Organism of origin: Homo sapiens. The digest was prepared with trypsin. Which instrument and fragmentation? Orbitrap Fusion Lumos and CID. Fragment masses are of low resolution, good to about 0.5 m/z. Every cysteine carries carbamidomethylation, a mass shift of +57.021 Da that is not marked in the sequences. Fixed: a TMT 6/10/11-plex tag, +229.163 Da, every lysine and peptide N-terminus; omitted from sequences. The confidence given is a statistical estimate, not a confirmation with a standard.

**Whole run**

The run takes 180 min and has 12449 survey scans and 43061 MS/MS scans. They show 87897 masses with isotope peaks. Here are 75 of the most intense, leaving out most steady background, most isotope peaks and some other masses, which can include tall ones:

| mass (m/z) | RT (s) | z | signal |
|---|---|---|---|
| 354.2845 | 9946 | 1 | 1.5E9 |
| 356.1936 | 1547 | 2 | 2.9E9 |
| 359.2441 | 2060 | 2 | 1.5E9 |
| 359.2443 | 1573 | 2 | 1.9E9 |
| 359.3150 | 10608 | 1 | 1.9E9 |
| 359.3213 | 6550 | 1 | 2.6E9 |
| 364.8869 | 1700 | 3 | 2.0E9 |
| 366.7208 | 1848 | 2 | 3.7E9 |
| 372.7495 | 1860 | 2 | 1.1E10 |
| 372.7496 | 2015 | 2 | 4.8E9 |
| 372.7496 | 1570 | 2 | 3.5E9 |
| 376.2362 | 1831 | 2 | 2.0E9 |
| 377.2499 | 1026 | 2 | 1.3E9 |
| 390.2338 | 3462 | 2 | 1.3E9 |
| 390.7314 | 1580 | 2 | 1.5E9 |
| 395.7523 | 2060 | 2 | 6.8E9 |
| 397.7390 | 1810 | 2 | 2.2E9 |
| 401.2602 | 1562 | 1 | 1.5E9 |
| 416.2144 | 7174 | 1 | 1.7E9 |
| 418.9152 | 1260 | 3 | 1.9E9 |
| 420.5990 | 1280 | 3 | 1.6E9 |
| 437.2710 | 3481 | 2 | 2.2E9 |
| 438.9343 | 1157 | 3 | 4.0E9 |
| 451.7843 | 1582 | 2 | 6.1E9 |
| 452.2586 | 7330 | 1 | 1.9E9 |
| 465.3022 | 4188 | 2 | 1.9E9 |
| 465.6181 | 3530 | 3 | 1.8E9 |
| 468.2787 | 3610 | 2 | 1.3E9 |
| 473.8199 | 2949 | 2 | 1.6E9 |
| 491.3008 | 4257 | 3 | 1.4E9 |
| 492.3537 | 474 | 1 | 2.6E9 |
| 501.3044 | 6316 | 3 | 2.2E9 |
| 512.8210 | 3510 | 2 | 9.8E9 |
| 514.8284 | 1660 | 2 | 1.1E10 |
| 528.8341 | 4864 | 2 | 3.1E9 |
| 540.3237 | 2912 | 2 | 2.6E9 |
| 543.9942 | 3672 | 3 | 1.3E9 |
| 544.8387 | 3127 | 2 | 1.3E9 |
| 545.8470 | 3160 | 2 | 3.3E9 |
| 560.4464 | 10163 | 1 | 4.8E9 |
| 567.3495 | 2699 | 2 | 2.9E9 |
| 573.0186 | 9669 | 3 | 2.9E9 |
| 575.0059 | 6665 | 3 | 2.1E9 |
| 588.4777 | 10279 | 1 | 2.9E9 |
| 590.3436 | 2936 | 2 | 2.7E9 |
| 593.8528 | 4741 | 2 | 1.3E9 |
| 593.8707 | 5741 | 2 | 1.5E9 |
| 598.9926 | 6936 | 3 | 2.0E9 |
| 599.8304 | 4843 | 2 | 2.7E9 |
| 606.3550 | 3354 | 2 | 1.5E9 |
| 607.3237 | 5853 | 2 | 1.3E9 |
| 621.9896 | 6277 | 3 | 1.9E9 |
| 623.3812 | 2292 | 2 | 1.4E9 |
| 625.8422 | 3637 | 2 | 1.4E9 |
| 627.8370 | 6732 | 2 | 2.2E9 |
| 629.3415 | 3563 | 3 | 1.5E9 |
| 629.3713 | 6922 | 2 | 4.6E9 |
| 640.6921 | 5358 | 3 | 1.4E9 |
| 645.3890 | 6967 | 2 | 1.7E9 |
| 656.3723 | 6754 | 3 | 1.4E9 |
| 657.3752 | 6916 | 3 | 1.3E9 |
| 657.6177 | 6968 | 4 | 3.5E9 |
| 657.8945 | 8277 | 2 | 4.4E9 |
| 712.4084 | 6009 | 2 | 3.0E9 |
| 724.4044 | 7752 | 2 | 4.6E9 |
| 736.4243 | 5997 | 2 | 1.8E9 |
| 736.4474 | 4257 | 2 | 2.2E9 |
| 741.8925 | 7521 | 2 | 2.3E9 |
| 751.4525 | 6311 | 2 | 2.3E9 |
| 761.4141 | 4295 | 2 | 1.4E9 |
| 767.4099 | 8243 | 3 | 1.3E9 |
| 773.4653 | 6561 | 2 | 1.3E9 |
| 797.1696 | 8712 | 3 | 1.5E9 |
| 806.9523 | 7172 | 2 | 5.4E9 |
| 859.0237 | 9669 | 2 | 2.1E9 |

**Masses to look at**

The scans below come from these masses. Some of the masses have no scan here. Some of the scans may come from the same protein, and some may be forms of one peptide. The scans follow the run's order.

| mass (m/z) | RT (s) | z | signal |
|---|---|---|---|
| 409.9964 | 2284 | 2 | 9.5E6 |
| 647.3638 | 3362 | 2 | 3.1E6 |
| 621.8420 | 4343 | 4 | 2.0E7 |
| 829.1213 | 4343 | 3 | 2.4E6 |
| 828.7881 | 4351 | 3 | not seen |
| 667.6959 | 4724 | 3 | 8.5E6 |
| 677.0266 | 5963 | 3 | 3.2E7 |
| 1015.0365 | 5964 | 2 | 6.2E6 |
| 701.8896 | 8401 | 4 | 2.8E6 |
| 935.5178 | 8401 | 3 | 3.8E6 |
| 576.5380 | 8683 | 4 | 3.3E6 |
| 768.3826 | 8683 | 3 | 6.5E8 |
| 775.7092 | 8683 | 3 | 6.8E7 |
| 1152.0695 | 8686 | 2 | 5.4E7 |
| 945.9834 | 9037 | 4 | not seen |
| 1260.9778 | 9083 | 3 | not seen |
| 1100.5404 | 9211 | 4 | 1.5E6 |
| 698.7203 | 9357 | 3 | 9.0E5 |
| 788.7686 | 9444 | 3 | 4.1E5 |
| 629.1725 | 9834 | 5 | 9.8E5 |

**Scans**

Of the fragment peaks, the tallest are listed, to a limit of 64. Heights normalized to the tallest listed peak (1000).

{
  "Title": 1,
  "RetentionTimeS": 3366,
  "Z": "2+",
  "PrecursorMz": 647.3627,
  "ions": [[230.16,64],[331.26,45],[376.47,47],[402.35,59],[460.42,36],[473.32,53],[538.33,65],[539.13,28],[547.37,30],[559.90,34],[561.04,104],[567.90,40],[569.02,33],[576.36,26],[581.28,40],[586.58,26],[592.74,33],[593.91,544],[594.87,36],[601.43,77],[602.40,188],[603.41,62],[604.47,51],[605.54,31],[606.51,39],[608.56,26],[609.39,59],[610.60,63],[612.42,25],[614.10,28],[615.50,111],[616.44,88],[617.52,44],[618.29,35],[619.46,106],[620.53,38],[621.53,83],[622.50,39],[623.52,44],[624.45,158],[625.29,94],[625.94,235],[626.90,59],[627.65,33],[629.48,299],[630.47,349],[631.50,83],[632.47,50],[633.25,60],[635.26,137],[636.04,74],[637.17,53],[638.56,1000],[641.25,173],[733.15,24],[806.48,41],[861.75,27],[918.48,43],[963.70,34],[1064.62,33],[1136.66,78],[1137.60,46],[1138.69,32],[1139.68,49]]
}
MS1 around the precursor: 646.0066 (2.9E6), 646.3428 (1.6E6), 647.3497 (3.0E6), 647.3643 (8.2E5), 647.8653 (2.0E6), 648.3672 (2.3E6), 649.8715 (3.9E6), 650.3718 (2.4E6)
Peptide matches:
  TETWNGK	fairly high
Matched peaks: 376.47 [y1]; 547.37 [y3]; 331.26 [b1]; 460.42 [b2]; 561.04 [b3]; 918.48 [b6]; 638.56 [prec-H2O++]

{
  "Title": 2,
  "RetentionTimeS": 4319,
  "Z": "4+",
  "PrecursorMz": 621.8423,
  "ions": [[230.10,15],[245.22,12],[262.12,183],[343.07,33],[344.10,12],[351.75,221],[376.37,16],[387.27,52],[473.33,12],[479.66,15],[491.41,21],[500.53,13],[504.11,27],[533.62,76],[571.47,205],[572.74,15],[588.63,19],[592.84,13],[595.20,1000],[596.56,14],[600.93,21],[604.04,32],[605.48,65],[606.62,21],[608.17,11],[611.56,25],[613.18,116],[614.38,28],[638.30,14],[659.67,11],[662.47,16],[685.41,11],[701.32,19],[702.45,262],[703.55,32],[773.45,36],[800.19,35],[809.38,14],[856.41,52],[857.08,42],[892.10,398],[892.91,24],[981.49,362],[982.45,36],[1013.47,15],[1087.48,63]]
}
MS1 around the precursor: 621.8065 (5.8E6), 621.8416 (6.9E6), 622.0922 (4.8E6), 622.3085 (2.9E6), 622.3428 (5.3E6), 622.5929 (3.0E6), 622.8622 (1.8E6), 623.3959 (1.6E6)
Peptide matches:
  CHDKDINSVAIAPNDK	high
Matched peaks: 491.41 [y2]; 605.48 [y3]; 702.45 [y4]; 351.75 [y4++]; 773.45 [y5]; 387.27 [y5++]; 800.19 [b10++]; 856.41 [b11++]; 571.47 [b11+++]; 892.10 [b12++]; 595.20 [b12+++]; 981.49 [b4-H2O]; 606.62 [y3 M+1]; 703.55 [y4 M+1]; 982.45 [b4-H2O M+1]

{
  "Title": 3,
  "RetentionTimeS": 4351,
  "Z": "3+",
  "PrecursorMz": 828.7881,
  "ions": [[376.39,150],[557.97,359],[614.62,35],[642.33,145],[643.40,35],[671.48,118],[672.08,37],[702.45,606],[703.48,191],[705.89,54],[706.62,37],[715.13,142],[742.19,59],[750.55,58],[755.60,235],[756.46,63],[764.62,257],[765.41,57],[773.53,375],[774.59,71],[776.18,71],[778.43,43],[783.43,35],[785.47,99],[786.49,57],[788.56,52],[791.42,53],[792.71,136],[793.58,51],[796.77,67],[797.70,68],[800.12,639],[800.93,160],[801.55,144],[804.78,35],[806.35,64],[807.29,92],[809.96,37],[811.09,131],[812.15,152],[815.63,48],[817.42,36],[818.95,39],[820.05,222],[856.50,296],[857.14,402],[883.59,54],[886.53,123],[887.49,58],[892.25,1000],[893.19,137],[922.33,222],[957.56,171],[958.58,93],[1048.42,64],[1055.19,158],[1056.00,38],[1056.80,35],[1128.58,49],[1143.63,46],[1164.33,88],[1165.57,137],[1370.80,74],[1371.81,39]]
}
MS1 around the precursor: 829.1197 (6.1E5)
Same neutral mass as scan 2, in a different charge state. Shared peaks include scan 2's b10++, b11++, b12++, y4 and y5.
Peptide matches:
  CHDKDINSVAIAPNDK	high
Matched peaks: 376.39 [y1]; 702.45 [y4]; 773.53 [y5]; 886.53 [y6]; 957.56 [y7]; 1143.63 [y9]; 1370.80 [y11]; 922.33 [y13++]; 1048.42 [y15++]; 642.33 [b3]; 557.97 [b5++]; 671.48 [b7++]; 715.13 [b8++]; 764.62 [b9++]; 800.12 [b10++]; 856.50 [b11++]; 892.25 [b12++]; 1055.19 [b15++]; 705.89 [b8-H2O++]; 755.60 [b9-H2O++]; 643.40 [b3 M+1]; 703.48 [y4 M+1]; 774.59 [y5 M+1]; 887.49 [y6 M+1]; 958.58 [y7 M+1]; 1371.81 [y11 M+1]

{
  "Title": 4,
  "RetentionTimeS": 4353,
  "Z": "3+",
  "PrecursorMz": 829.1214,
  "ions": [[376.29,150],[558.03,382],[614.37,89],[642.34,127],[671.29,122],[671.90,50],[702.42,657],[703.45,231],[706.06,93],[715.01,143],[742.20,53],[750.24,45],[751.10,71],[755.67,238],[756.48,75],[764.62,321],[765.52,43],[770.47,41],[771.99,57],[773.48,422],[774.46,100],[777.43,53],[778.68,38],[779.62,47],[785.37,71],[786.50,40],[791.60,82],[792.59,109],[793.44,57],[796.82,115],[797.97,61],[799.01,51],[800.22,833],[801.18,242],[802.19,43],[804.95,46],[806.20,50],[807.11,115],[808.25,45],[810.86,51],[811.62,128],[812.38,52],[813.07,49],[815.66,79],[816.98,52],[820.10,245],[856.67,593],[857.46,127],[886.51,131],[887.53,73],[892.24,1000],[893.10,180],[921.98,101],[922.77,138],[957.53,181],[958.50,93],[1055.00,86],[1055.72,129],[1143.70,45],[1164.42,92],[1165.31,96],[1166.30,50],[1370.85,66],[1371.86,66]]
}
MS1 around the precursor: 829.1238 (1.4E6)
Peptide matches:
  CHDKDINSVAIAPNDK at M+1	high
Matched peaks: 376.29 [y1]; 702.42 [y4]; 773.48 [y5]; 886.51 [y6]; 957.53 [y7]; 1143.70 [y9]; 1370.85 [y11]; 921.98 [y13++]; 642.34 [b3]; 558.03 [b5++]; 671.29 [b7++]; 715.01 [b8++]; 764.62 [b9++]; 800.22 [b10++]; 856.67 [b11++]; 892.24 [b12++]; 1055.00 [b15++]; 706.06 [b8-H2O++]; 614.37 [b6++ or a3]; 703.45 [y4 M+1]; 774.46 [y5 M+1]; 887.53 [y6 M+1]; 958.50 [y7 M+1]; 1371.86 [y11 M+1]

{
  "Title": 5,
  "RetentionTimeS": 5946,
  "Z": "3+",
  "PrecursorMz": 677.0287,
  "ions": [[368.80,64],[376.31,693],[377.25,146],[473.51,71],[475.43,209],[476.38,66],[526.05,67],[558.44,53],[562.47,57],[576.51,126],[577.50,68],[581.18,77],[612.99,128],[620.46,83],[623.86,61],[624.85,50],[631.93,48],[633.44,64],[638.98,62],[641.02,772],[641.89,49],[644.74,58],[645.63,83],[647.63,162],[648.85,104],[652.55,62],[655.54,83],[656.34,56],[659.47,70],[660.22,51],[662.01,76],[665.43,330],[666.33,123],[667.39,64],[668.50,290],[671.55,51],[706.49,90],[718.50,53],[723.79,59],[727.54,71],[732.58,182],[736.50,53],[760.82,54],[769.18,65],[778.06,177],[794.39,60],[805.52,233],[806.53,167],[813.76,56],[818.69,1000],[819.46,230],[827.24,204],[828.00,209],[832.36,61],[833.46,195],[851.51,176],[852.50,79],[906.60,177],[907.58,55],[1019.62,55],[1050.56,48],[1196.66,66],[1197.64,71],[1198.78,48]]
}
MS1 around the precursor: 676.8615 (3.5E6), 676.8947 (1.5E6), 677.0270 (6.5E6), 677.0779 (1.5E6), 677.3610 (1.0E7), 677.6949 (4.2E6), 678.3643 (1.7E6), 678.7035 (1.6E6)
Peptide matches:
  ESFLVTGSQDCTVK	high
Matched peaks: 376.31 [y1]; 475.43 [y2]; 576.51 [y3]; 736.50 [y4]; 368.80 [y4++]; 851.51 [y5]; 562.47 [y8++]; 612.99 [y9++]; 706.49 [b4]; 805.52 [b5]; 906.60 [b6]; 1050.56 [b8]; 526.05 [b8++]; 647.63 [b10++]; 727.54 [b11++]; 778.06 [b12++]; 558.44 [y3-H2O]; 833.46 [y5-H2O]; 818.69 [b13-H2O++]; 827.24 [y13-H2O++ or b13++]; 377.25 [y1 M+1]; 476.38 [y2 M+1]; 852.50 [y5 M+1]; 907.58 [b6 M+1]

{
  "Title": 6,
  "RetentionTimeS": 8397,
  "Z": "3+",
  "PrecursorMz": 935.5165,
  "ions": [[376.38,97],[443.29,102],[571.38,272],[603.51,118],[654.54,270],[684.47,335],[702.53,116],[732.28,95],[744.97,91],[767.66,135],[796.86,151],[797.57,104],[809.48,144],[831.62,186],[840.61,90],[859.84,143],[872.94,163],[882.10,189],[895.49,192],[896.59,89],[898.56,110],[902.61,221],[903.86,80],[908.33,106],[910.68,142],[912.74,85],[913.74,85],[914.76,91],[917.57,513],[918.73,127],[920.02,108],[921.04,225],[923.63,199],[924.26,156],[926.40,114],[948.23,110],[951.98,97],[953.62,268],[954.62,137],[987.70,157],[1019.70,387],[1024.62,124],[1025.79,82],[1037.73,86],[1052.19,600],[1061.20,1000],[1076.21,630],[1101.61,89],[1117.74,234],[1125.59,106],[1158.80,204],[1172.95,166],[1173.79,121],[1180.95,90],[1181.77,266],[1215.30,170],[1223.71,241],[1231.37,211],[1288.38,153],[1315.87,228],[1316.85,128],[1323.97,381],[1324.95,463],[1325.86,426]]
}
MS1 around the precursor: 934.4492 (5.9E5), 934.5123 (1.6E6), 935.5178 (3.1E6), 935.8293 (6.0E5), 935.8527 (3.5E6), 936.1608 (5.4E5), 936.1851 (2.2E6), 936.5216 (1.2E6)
Peptide matches:
  NVQLPEVTINEETALAEVNLK plus a sodium ion in place of a proton (+21.982 Da), site not determined	fairly high
Matched peaks: 376.38 [y1]; 603.51 [y3]; 702.53 [y4]; 831.62 [y5]; 902.61 [y6]; 898.56 [y14++]; 948.23 [y15++]; 1061.20 [y17++]; 1117.74 [y18++]; 1181.77 [y19++]; 1231.37 [y20++]; 443.29 [b2]; 571.38 [b3]; 684.47 [b4]; 910.68 [b6]; 1223.71 [b9]; 809.48 [b12++]; 895.49 [b14++]; 951.98 [b15++]; 987.70 [b16++]; 1052.19 [b17++]; 1101.61 [b18++]; 1158.80 [b19++]; 1215.30 [b20++]

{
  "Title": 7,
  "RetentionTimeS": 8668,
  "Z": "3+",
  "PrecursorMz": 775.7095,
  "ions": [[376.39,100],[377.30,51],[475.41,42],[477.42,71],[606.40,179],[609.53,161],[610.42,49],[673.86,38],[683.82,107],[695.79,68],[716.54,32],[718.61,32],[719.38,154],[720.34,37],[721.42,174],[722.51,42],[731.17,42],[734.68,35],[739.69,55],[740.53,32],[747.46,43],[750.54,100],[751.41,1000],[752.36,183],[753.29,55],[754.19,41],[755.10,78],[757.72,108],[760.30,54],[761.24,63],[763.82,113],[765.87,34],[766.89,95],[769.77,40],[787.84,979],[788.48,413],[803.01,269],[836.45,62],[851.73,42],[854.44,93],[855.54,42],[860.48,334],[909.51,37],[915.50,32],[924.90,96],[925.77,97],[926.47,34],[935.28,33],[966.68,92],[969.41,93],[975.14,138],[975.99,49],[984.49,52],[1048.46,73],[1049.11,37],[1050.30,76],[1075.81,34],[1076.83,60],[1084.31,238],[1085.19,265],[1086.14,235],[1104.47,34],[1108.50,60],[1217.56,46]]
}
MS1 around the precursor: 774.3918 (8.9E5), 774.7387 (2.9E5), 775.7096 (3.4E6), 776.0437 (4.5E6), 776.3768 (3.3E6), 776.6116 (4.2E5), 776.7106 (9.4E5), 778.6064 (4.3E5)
Peptide matches: not identified

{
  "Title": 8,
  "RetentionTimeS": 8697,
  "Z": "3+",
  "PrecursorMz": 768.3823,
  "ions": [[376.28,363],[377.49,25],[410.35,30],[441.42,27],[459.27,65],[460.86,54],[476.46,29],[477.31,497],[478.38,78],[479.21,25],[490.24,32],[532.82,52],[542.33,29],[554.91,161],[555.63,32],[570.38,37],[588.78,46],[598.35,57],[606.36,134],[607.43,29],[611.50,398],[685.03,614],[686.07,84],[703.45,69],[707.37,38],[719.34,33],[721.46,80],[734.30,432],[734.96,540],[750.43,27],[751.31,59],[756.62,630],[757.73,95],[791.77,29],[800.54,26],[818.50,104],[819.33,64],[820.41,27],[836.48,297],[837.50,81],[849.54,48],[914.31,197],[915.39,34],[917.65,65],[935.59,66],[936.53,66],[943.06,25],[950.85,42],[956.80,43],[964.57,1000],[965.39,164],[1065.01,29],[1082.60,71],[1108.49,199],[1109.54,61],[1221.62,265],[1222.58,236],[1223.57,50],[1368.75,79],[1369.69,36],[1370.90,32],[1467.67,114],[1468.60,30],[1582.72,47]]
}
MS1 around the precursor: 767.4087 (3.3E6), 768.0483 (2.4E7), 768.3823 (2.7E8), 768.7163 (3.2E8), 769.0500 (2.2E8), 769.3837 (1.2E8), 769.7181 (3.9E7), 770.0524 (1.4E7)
Peptide matches:
  FMQDPMEIFVDDETK	high
Matched peaks: 376.28 [y1]; 477.31 [y2]; 606.36 [y3]; 721.46 [y4]; 836.48 [y5]; 935.59 [y6]; 1082.60 [y7]; 598.35 [y8++]; 751.31 [b4]; 1108.49 [b7]; 554.91 [b7++]; 1221.62 [b8]; 611.50 [b8++]; 1368.75 [b9]; 685.03 [b9++]; 1467.67 [b10]; 734.30 [b10++]; 1582.72 [b11]; 849.54 [b12++]; 914.31 [b13++]; 964.57 [b14++]; 703.45 [y4-H2O]; 818.50 [y5-H2O]; 532.82 [y7-H2O++]; 719.34 [y10-H2O++]; 478.38 [y2 M+1]; 607.43 [y3 M+1]; 819.33 [y5-H2O M+1]; 837.50 [y5 M+1]; 1109.54 [b7 M+1]; 1222.58 [b8 M+1]; 1369.69 [b9 M+1]; 1468.60 [b10 M+1]

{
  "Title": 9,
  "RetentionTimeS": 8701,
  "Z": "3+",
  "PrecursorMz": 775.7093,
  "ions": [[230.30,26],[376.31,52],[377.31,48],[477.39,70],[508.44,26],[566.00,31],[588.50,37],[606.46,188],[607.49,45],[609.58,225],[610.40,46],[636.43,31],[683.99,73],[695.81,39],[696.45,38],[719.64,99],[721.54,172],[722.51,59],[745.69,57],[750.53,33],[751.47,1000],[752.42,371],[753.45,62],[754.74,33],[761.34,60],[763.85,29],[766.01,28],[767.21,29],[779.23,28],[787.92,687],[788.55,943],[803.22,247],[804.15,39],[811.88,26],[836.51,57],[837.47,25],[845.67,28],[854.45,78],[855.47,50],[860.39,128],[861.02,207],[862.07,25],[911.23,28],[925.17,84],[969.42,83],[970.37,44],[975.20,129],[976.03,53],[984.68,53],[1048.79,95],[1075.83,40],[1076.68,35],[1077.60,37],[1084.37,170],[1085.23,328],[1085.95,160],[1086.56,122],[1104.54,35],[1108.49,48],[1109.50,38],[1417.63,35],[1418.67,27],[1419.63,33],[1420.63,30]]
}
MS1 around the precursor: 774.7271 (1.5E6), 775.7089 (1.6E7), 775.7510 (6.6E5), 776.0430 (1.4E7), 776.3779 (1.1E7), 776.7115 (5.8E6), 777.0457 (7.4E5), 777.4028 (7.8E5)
Relative to scan 8, this peptide measures about 21.98 Da heavier. Shared peaks include that scan's b4, b7, y1, y2, y3 and y4. Moved by the same mass, divided by the ion's charge: that scan's b12++ to 860.39, b13++ to 925.17, y7 to 1104.54, y8++ to 609.58.
Peptide matches:
  FMQDPMEIFVDDETK and a sodium ion in place of a proton (+21.982 Da), position not fixed by the fragments	fairly high
Matched peaks: 376.31 [y1]; 477.39 [y2]; 606.46 [y3]; 721.54 [y4]; 1104.54 [y7]; 609.58 [y8++]; 787.92 [y11++]; 845.67 [y12++]; 975.20 [y14++]; 508.44 [b2]; 636.43 [b3]; 751.47 [b4]; 1108.49 [b7]; 803.22 [b11++]; 860.39 [b12++]; 925.17 [b13++]; 588.50 [y3-H2O]; 1086.56 [y7-H2O]; 607.49 [y3 M+1]; 722.51 [y4 M+1]; 752.42 [b4 M+1]; 1109.50 [b7 M+1]

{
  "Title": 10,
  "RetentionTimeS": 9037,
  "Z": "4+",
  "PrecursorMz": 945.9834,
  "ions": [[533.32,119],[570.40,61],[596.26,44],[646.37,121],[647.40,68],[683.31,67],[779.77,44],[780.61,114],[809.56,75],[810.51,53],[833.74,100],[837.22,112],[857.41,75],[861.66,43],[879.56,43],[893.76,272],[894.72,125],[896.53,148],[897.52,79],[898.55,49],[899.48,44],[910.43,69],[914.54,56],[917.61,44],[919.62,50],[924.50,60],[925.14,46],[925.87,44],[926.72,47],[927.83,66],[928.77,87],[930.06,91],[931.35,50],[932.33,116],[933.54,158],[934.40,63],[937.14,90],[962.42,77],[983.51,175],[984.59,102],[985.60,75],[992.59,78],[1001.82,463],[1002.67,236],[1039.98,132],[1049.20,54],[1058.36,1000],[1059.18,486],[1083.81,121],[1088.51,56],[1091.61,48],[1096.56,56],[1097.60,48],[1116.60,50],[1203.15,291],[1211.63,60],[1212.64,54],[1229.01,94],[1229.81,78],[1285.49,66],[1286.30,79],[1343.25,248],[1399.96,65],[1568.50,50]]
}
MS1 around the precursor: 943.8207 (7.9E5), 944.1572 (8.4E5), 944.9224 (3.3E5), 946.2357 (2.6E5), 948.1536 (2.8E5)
Peptide matches:
  ILNDVQDRFEVN[Deamidated]ISELPDEIDISSYIEQTR	low
  ILNDVQDRFEVNISELPDEIDISSYIEQTR at M+1	very low
  ILNDVQ[Deamidated]DRFEVNISELPDEIDISSYIEQTR	very low
  ILN[Deamidated]DVQDRFEVNISELPDEIDISSYIEQTR	very low
Matched peaks, taking the likeliest candidate: 533.32 [y4]; 646.37 [y5]; 809.56 [y6]; 896.53 [y7]; 983.51 [y8]; 1096.56 [y9]; 1211.63 [y10]; 833.74 [y14++]; 570.40 [b3]; 1001.82 [b15++]; 1058.36 [b16++]; 1229.01 [b19++]; 1343.25 [b21++]; 1399.96 [b22++]; 1568.50 [b25++]; 647.40 [y5 M+1]; 897.52 [y7 M+1]; 984.59 [y8 M+1]; 1097.60 [y9 M+1]; 1212.64 [y10 M+1]

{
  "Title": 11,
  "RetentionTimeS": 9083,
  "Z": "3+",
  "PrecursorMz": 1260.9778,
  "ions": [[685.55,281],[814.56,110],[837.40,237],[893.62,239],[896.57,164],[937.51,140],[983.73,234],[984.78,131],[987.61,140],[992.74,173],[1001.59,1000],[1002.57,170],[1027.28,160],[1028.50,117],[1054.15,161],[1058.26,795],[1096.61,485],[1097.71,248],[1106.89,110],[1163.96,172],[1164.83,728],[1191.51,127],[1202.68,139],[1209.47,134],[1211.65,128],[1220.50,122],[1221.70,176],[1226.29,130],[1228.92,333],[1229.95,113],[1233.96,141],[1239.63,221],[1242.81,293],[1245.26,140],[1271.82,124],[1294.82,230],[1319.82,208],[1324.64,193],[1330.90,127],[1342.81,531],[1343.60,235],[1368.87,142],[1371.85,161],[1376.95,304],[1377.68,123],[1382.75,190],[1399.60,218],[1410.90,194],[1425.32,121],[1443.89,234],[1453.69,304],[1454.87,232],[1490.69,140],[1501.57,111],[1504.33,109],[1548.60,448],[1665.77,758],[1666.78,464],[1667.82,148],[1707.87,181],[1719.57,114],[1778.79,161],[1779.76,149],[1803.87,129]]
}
Peptide matches:
  ILNDVQDRFEVNISELPDEIDISSYIEQTR at M+1	low
  ILNDVQDRFEVN[Deamidated]ISELPDEIDISSYIEQTR	very low
  ILNDVQ[Deamidated]DRFEVNISELPDEIDISSYIEQTR	very low
Matched peaks, taking the likeliest candidate: 896.57 [y7]; 983.73 [y8]; 1096.61 [y9]; 1211.65 [y10]; 1324.64 [y11]; 1453.69 [y12]; 1665.77 [y14]; 1778.79 [y15]; 1376.95 [y23++]; 1548.60 [y26++]; 1719.57 [y29++]; 685.55 [b4]; 1330.90 [b9]; 893.62 [b13++]; 1001.59 [b15++]; 1058.26 [b16++]; 1106.89 [b17++]; 1228.92 [b19++]; 1342.81 [b21++]; 1399.60 [b22++]; 1803.87 [b29++]; 992.74 [b15-H2O++]; 984.78 [y8 M+1]; 1097.71 [y9 M+1]; 1454.87 [y12 M+1]; 1666.78 [y14 M+1]; 1779.76 [y15 M+1]

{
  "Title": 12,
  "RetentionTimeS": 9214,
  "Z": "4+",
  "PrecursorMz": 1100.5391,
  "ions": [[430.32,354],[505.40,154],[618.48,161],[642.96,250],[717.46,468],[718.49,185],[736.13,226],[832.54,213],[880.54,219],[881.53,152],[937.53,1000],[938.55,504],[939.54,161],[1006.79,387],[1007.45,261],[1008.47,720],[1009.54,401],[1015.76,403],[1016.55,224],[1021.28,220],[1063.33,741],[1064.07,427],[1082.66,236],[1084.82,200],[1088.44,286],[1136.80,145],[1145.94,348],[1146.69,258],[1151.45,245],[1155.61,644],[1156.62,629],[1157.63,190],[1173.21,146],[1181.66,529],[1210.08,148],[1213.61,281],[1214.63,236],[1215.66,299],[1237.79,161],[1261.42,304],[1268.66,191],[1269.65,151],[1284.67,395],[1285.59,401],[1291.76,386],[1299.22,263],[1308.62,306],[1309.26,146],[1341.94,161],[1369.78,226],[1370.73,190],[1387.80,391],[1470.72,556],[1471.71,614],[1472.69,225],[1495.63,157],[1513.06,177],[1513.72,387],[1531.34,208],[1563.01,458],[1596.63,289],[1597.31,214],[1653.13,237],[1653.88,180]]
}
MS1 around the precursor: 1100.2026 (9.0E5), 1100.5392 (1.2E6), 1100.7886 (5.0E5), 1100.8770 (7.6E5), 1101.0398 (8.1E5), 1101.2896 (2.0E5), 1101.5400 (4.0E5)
Peptide matches:
  AMSTLVPQGGPVLCRDEMEEWSASEAMLFEEALEK	fairly high
Matched peaks: 505.40 [y2]; 618.48 [y3]; 832.54 [b6]; 1268.66 [b11]; 1021.28 [b17++]; 1151.45 [b19++]; 1215.66 [b20++]; 1308.62 [b21++]; 1387.80 [b23++]; 1495.63 [b25++]; 1531.34 [b26++]; 1596.63 [b27++]; 1653.13 [b28++]; 1269.65 [b11 M+1]

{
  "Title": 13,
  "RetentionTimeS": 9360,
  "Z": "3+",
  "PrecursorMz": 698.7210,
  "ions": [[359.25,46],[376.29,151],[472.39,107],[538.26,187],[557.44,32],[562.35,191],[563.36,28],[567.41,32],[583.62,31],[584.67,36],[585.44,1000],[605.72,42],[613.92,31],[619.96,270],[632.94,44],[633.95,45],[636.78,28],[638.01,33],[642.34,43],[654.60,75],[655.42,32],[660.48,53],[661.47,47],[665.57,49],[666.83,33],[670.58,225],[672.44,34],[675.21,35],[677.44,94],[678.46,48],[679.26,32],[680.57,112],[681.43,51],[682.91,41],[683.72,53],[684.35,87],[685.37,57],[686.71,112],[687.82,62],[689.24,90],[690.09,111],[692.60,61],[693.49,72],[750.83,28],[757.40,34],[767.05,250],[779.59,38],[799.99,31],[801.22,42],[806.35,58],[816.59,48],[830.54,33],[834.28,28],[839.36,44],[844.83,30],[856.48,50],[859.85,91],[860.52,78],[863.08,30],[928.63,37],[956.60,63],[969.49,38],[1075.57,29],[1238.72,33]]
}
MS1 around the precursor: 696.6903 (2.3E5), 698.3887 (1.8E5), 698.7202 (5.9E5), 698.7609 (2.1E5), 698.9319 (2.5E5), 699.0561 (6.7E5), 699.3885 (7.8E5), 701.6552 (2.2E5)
Peptide matches:
  SLASIVQFYYMWK	fairly high
Matched peaks: 376.29 [y1]; 562.35 [y2]; 693.49 [y3]; 856.48 [y4]; 928.63 [b7]; 1075.57 [b8]; 538.26 [b8++]; 1238.72 [b9]; 619.96 [b9++]; 767.05 [b11++]; 859.85 [b12++]; 563.36 [y2 M+1]

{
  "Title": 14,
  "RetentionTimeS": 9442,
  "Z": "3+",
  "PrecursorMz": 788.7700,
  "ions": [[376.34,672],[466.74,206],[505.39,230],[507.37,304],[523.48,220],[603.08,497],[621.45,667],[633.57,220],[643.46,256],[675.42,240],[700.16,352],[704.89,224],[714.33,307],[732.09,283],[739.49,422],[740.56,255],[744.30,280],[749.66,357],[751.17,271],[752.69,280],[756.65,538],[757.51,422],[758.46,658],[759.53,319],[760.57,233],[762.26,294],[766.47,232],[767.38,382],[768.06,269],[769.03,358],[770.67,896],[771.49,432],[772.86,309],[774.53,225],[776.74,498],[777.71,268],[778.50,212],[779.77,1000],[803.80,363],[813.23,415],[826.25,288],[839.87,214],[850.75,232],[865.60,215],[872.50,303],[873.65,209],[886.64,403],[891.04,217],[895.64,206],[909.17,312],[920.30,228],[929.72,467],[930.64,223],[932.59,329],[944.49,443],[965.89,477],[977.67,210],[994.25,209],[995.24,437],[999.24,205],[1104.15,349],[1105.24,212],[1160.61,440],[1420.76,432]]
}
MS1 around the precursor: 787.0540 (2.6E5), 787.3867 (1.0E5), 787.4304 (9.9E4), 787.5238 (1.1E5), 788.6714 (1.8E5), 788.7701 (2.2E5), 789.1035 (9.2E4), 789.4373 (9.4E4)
Peptide matches:
  TLQAAAFLDFLWHNMK	high
Matched peaks: 376.34 [y1]; 507.37 [y2]; 621.45 [y3]; 758.46 [y4]; 944.49 [y5]; 603.08 [y7++]; 826.25 [y11++]; 643.46 [b4]; 714.33 [b5]; 932.59 [b7]; 523.48 [b8++]; 1160.61 [b9]; 1420.76 [b11]; 803.80 [b12++]; 872.50 [b13++]; 929.72 [b14++]; 995.24 [b15++]; 759.53 [y4 M+1]

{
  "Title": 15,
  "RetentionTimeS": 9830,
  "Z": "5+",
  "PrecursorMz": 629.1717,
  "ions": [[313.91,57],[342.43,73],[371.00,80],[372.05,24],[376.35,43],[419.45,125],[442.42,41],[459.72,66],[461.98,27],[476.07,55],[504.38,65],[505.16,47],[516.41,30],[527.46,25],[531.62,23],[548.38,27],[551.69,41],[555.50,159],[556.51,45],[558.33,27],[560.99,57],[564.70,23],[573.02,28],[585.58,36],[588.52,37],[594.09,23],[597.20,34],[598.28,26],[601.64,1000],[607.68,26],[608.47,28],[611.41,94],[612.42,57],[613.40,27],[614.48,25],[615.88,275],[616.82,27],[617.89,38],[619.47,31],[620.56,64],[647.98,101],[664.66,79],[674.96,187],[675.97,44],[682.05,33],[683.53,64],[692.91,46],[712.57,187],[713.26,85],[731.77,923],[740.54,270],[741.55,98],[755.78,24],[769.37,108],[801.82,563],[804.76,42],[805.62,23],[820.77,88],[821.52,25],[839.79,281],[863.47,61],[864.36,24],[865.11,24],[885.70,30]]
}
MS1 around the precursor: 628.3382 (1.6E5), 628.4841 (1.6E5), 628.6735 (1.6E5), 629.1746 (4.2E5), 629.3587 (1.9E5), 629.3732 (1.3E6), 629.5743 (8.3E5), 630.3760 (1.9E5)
Peptide matches: no peptide assigned

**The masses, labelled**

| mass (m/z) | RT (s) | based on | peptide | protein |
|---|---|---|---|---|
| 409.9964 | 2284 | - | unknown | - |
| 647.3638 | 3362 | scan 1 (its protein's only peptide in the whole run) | TETWNGK | ARRDC3 (rests on one peptide) |
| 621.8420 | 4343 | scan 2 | CHDKDINSVAIAPNDK | TBL3 |
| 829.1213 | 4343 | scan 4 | CHDKDINSVAIAPNDK at M+1 | TBL3 |
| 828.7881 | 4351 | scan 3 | CHDKDINSVAIAPNDK | TBL3 |
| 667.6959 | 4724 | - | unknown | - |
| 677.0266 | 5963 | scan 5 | ESFLVTGSQDCTVK | TBL3 |
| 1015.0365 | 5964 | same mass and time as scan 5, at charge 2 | ESFLVTGSQDCTVK | TBL3 |
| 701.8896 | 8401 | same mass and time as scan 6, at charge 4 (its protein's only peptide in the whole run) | NVQLPEVTINEETALAEVNLK with a sodium ion in place of a proton (+21.982 Da) (unlocalised) | EXOSC8 (rests on one peptide) |
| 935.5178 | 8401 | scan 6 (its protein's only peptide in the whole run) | NVQLPEVTINEETALAEVNLK with a sodium ion in place of a proton (+21.982 Da); the site is not settled | EXOSC8 (rests on one peptide) |
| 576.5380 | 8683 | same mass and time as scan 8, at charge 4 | FMQDPMEIFVDDETK | DDX39B |
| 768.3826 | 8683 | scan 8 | FMQDPMEIFVDDETK | DDX39B |
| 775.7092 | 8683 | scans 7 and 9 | FMQDPMEIFVDDETK + a sodium ion in place of a proton (+21.982 Da) (site open) | DDX39B |
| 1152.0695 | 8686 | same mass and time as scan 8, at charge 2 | FMQDPMEIFVDDETK | DDX39B |
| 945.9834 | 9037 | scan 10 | ILNDVQDRFEVN[Deamidated]ISELPDEIDISSYIEQTR (modification uncertain) | DDX39B |
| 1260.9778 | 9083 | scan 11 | ILNDVQDRFEVNISELPDEIDISSYIEQTR at M+1 (uncertain) | DDX39B |
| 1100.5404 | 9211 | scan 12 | AMSTLVPQGGPVLCRDEMEEWSASEAMLFEEALEK | MTA2 |
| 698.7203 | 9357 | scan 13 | SLASIVQFYYMWK | MTA2 |
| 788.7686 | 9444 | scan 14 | TLQAAAFLDFLWHNMK | TBL3 |
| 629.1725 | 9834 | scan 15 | unknown | - |

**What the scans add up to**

- Scans 2, 3, 4, 5 and 14: 3 peptides of Transducin beta-like protein 3 (TBL3, Q12788). These scans cover residues 434-447, 477-492 and 774-789 of its 808 residues.
- Scans 8, 9, 10 and 11: 2 peptides of Spliceosome RNA helicase DDX39B (DDX39B, Q13838). These scans cover residues 242-256 and 399-428 of its 428 residues.
- Scans 12 and 13: 2 peptides of Metastasis-associated protein MTA2 (MTA2, O94776). These scans cover residues 248-282 and 299-311 of its 668 residues.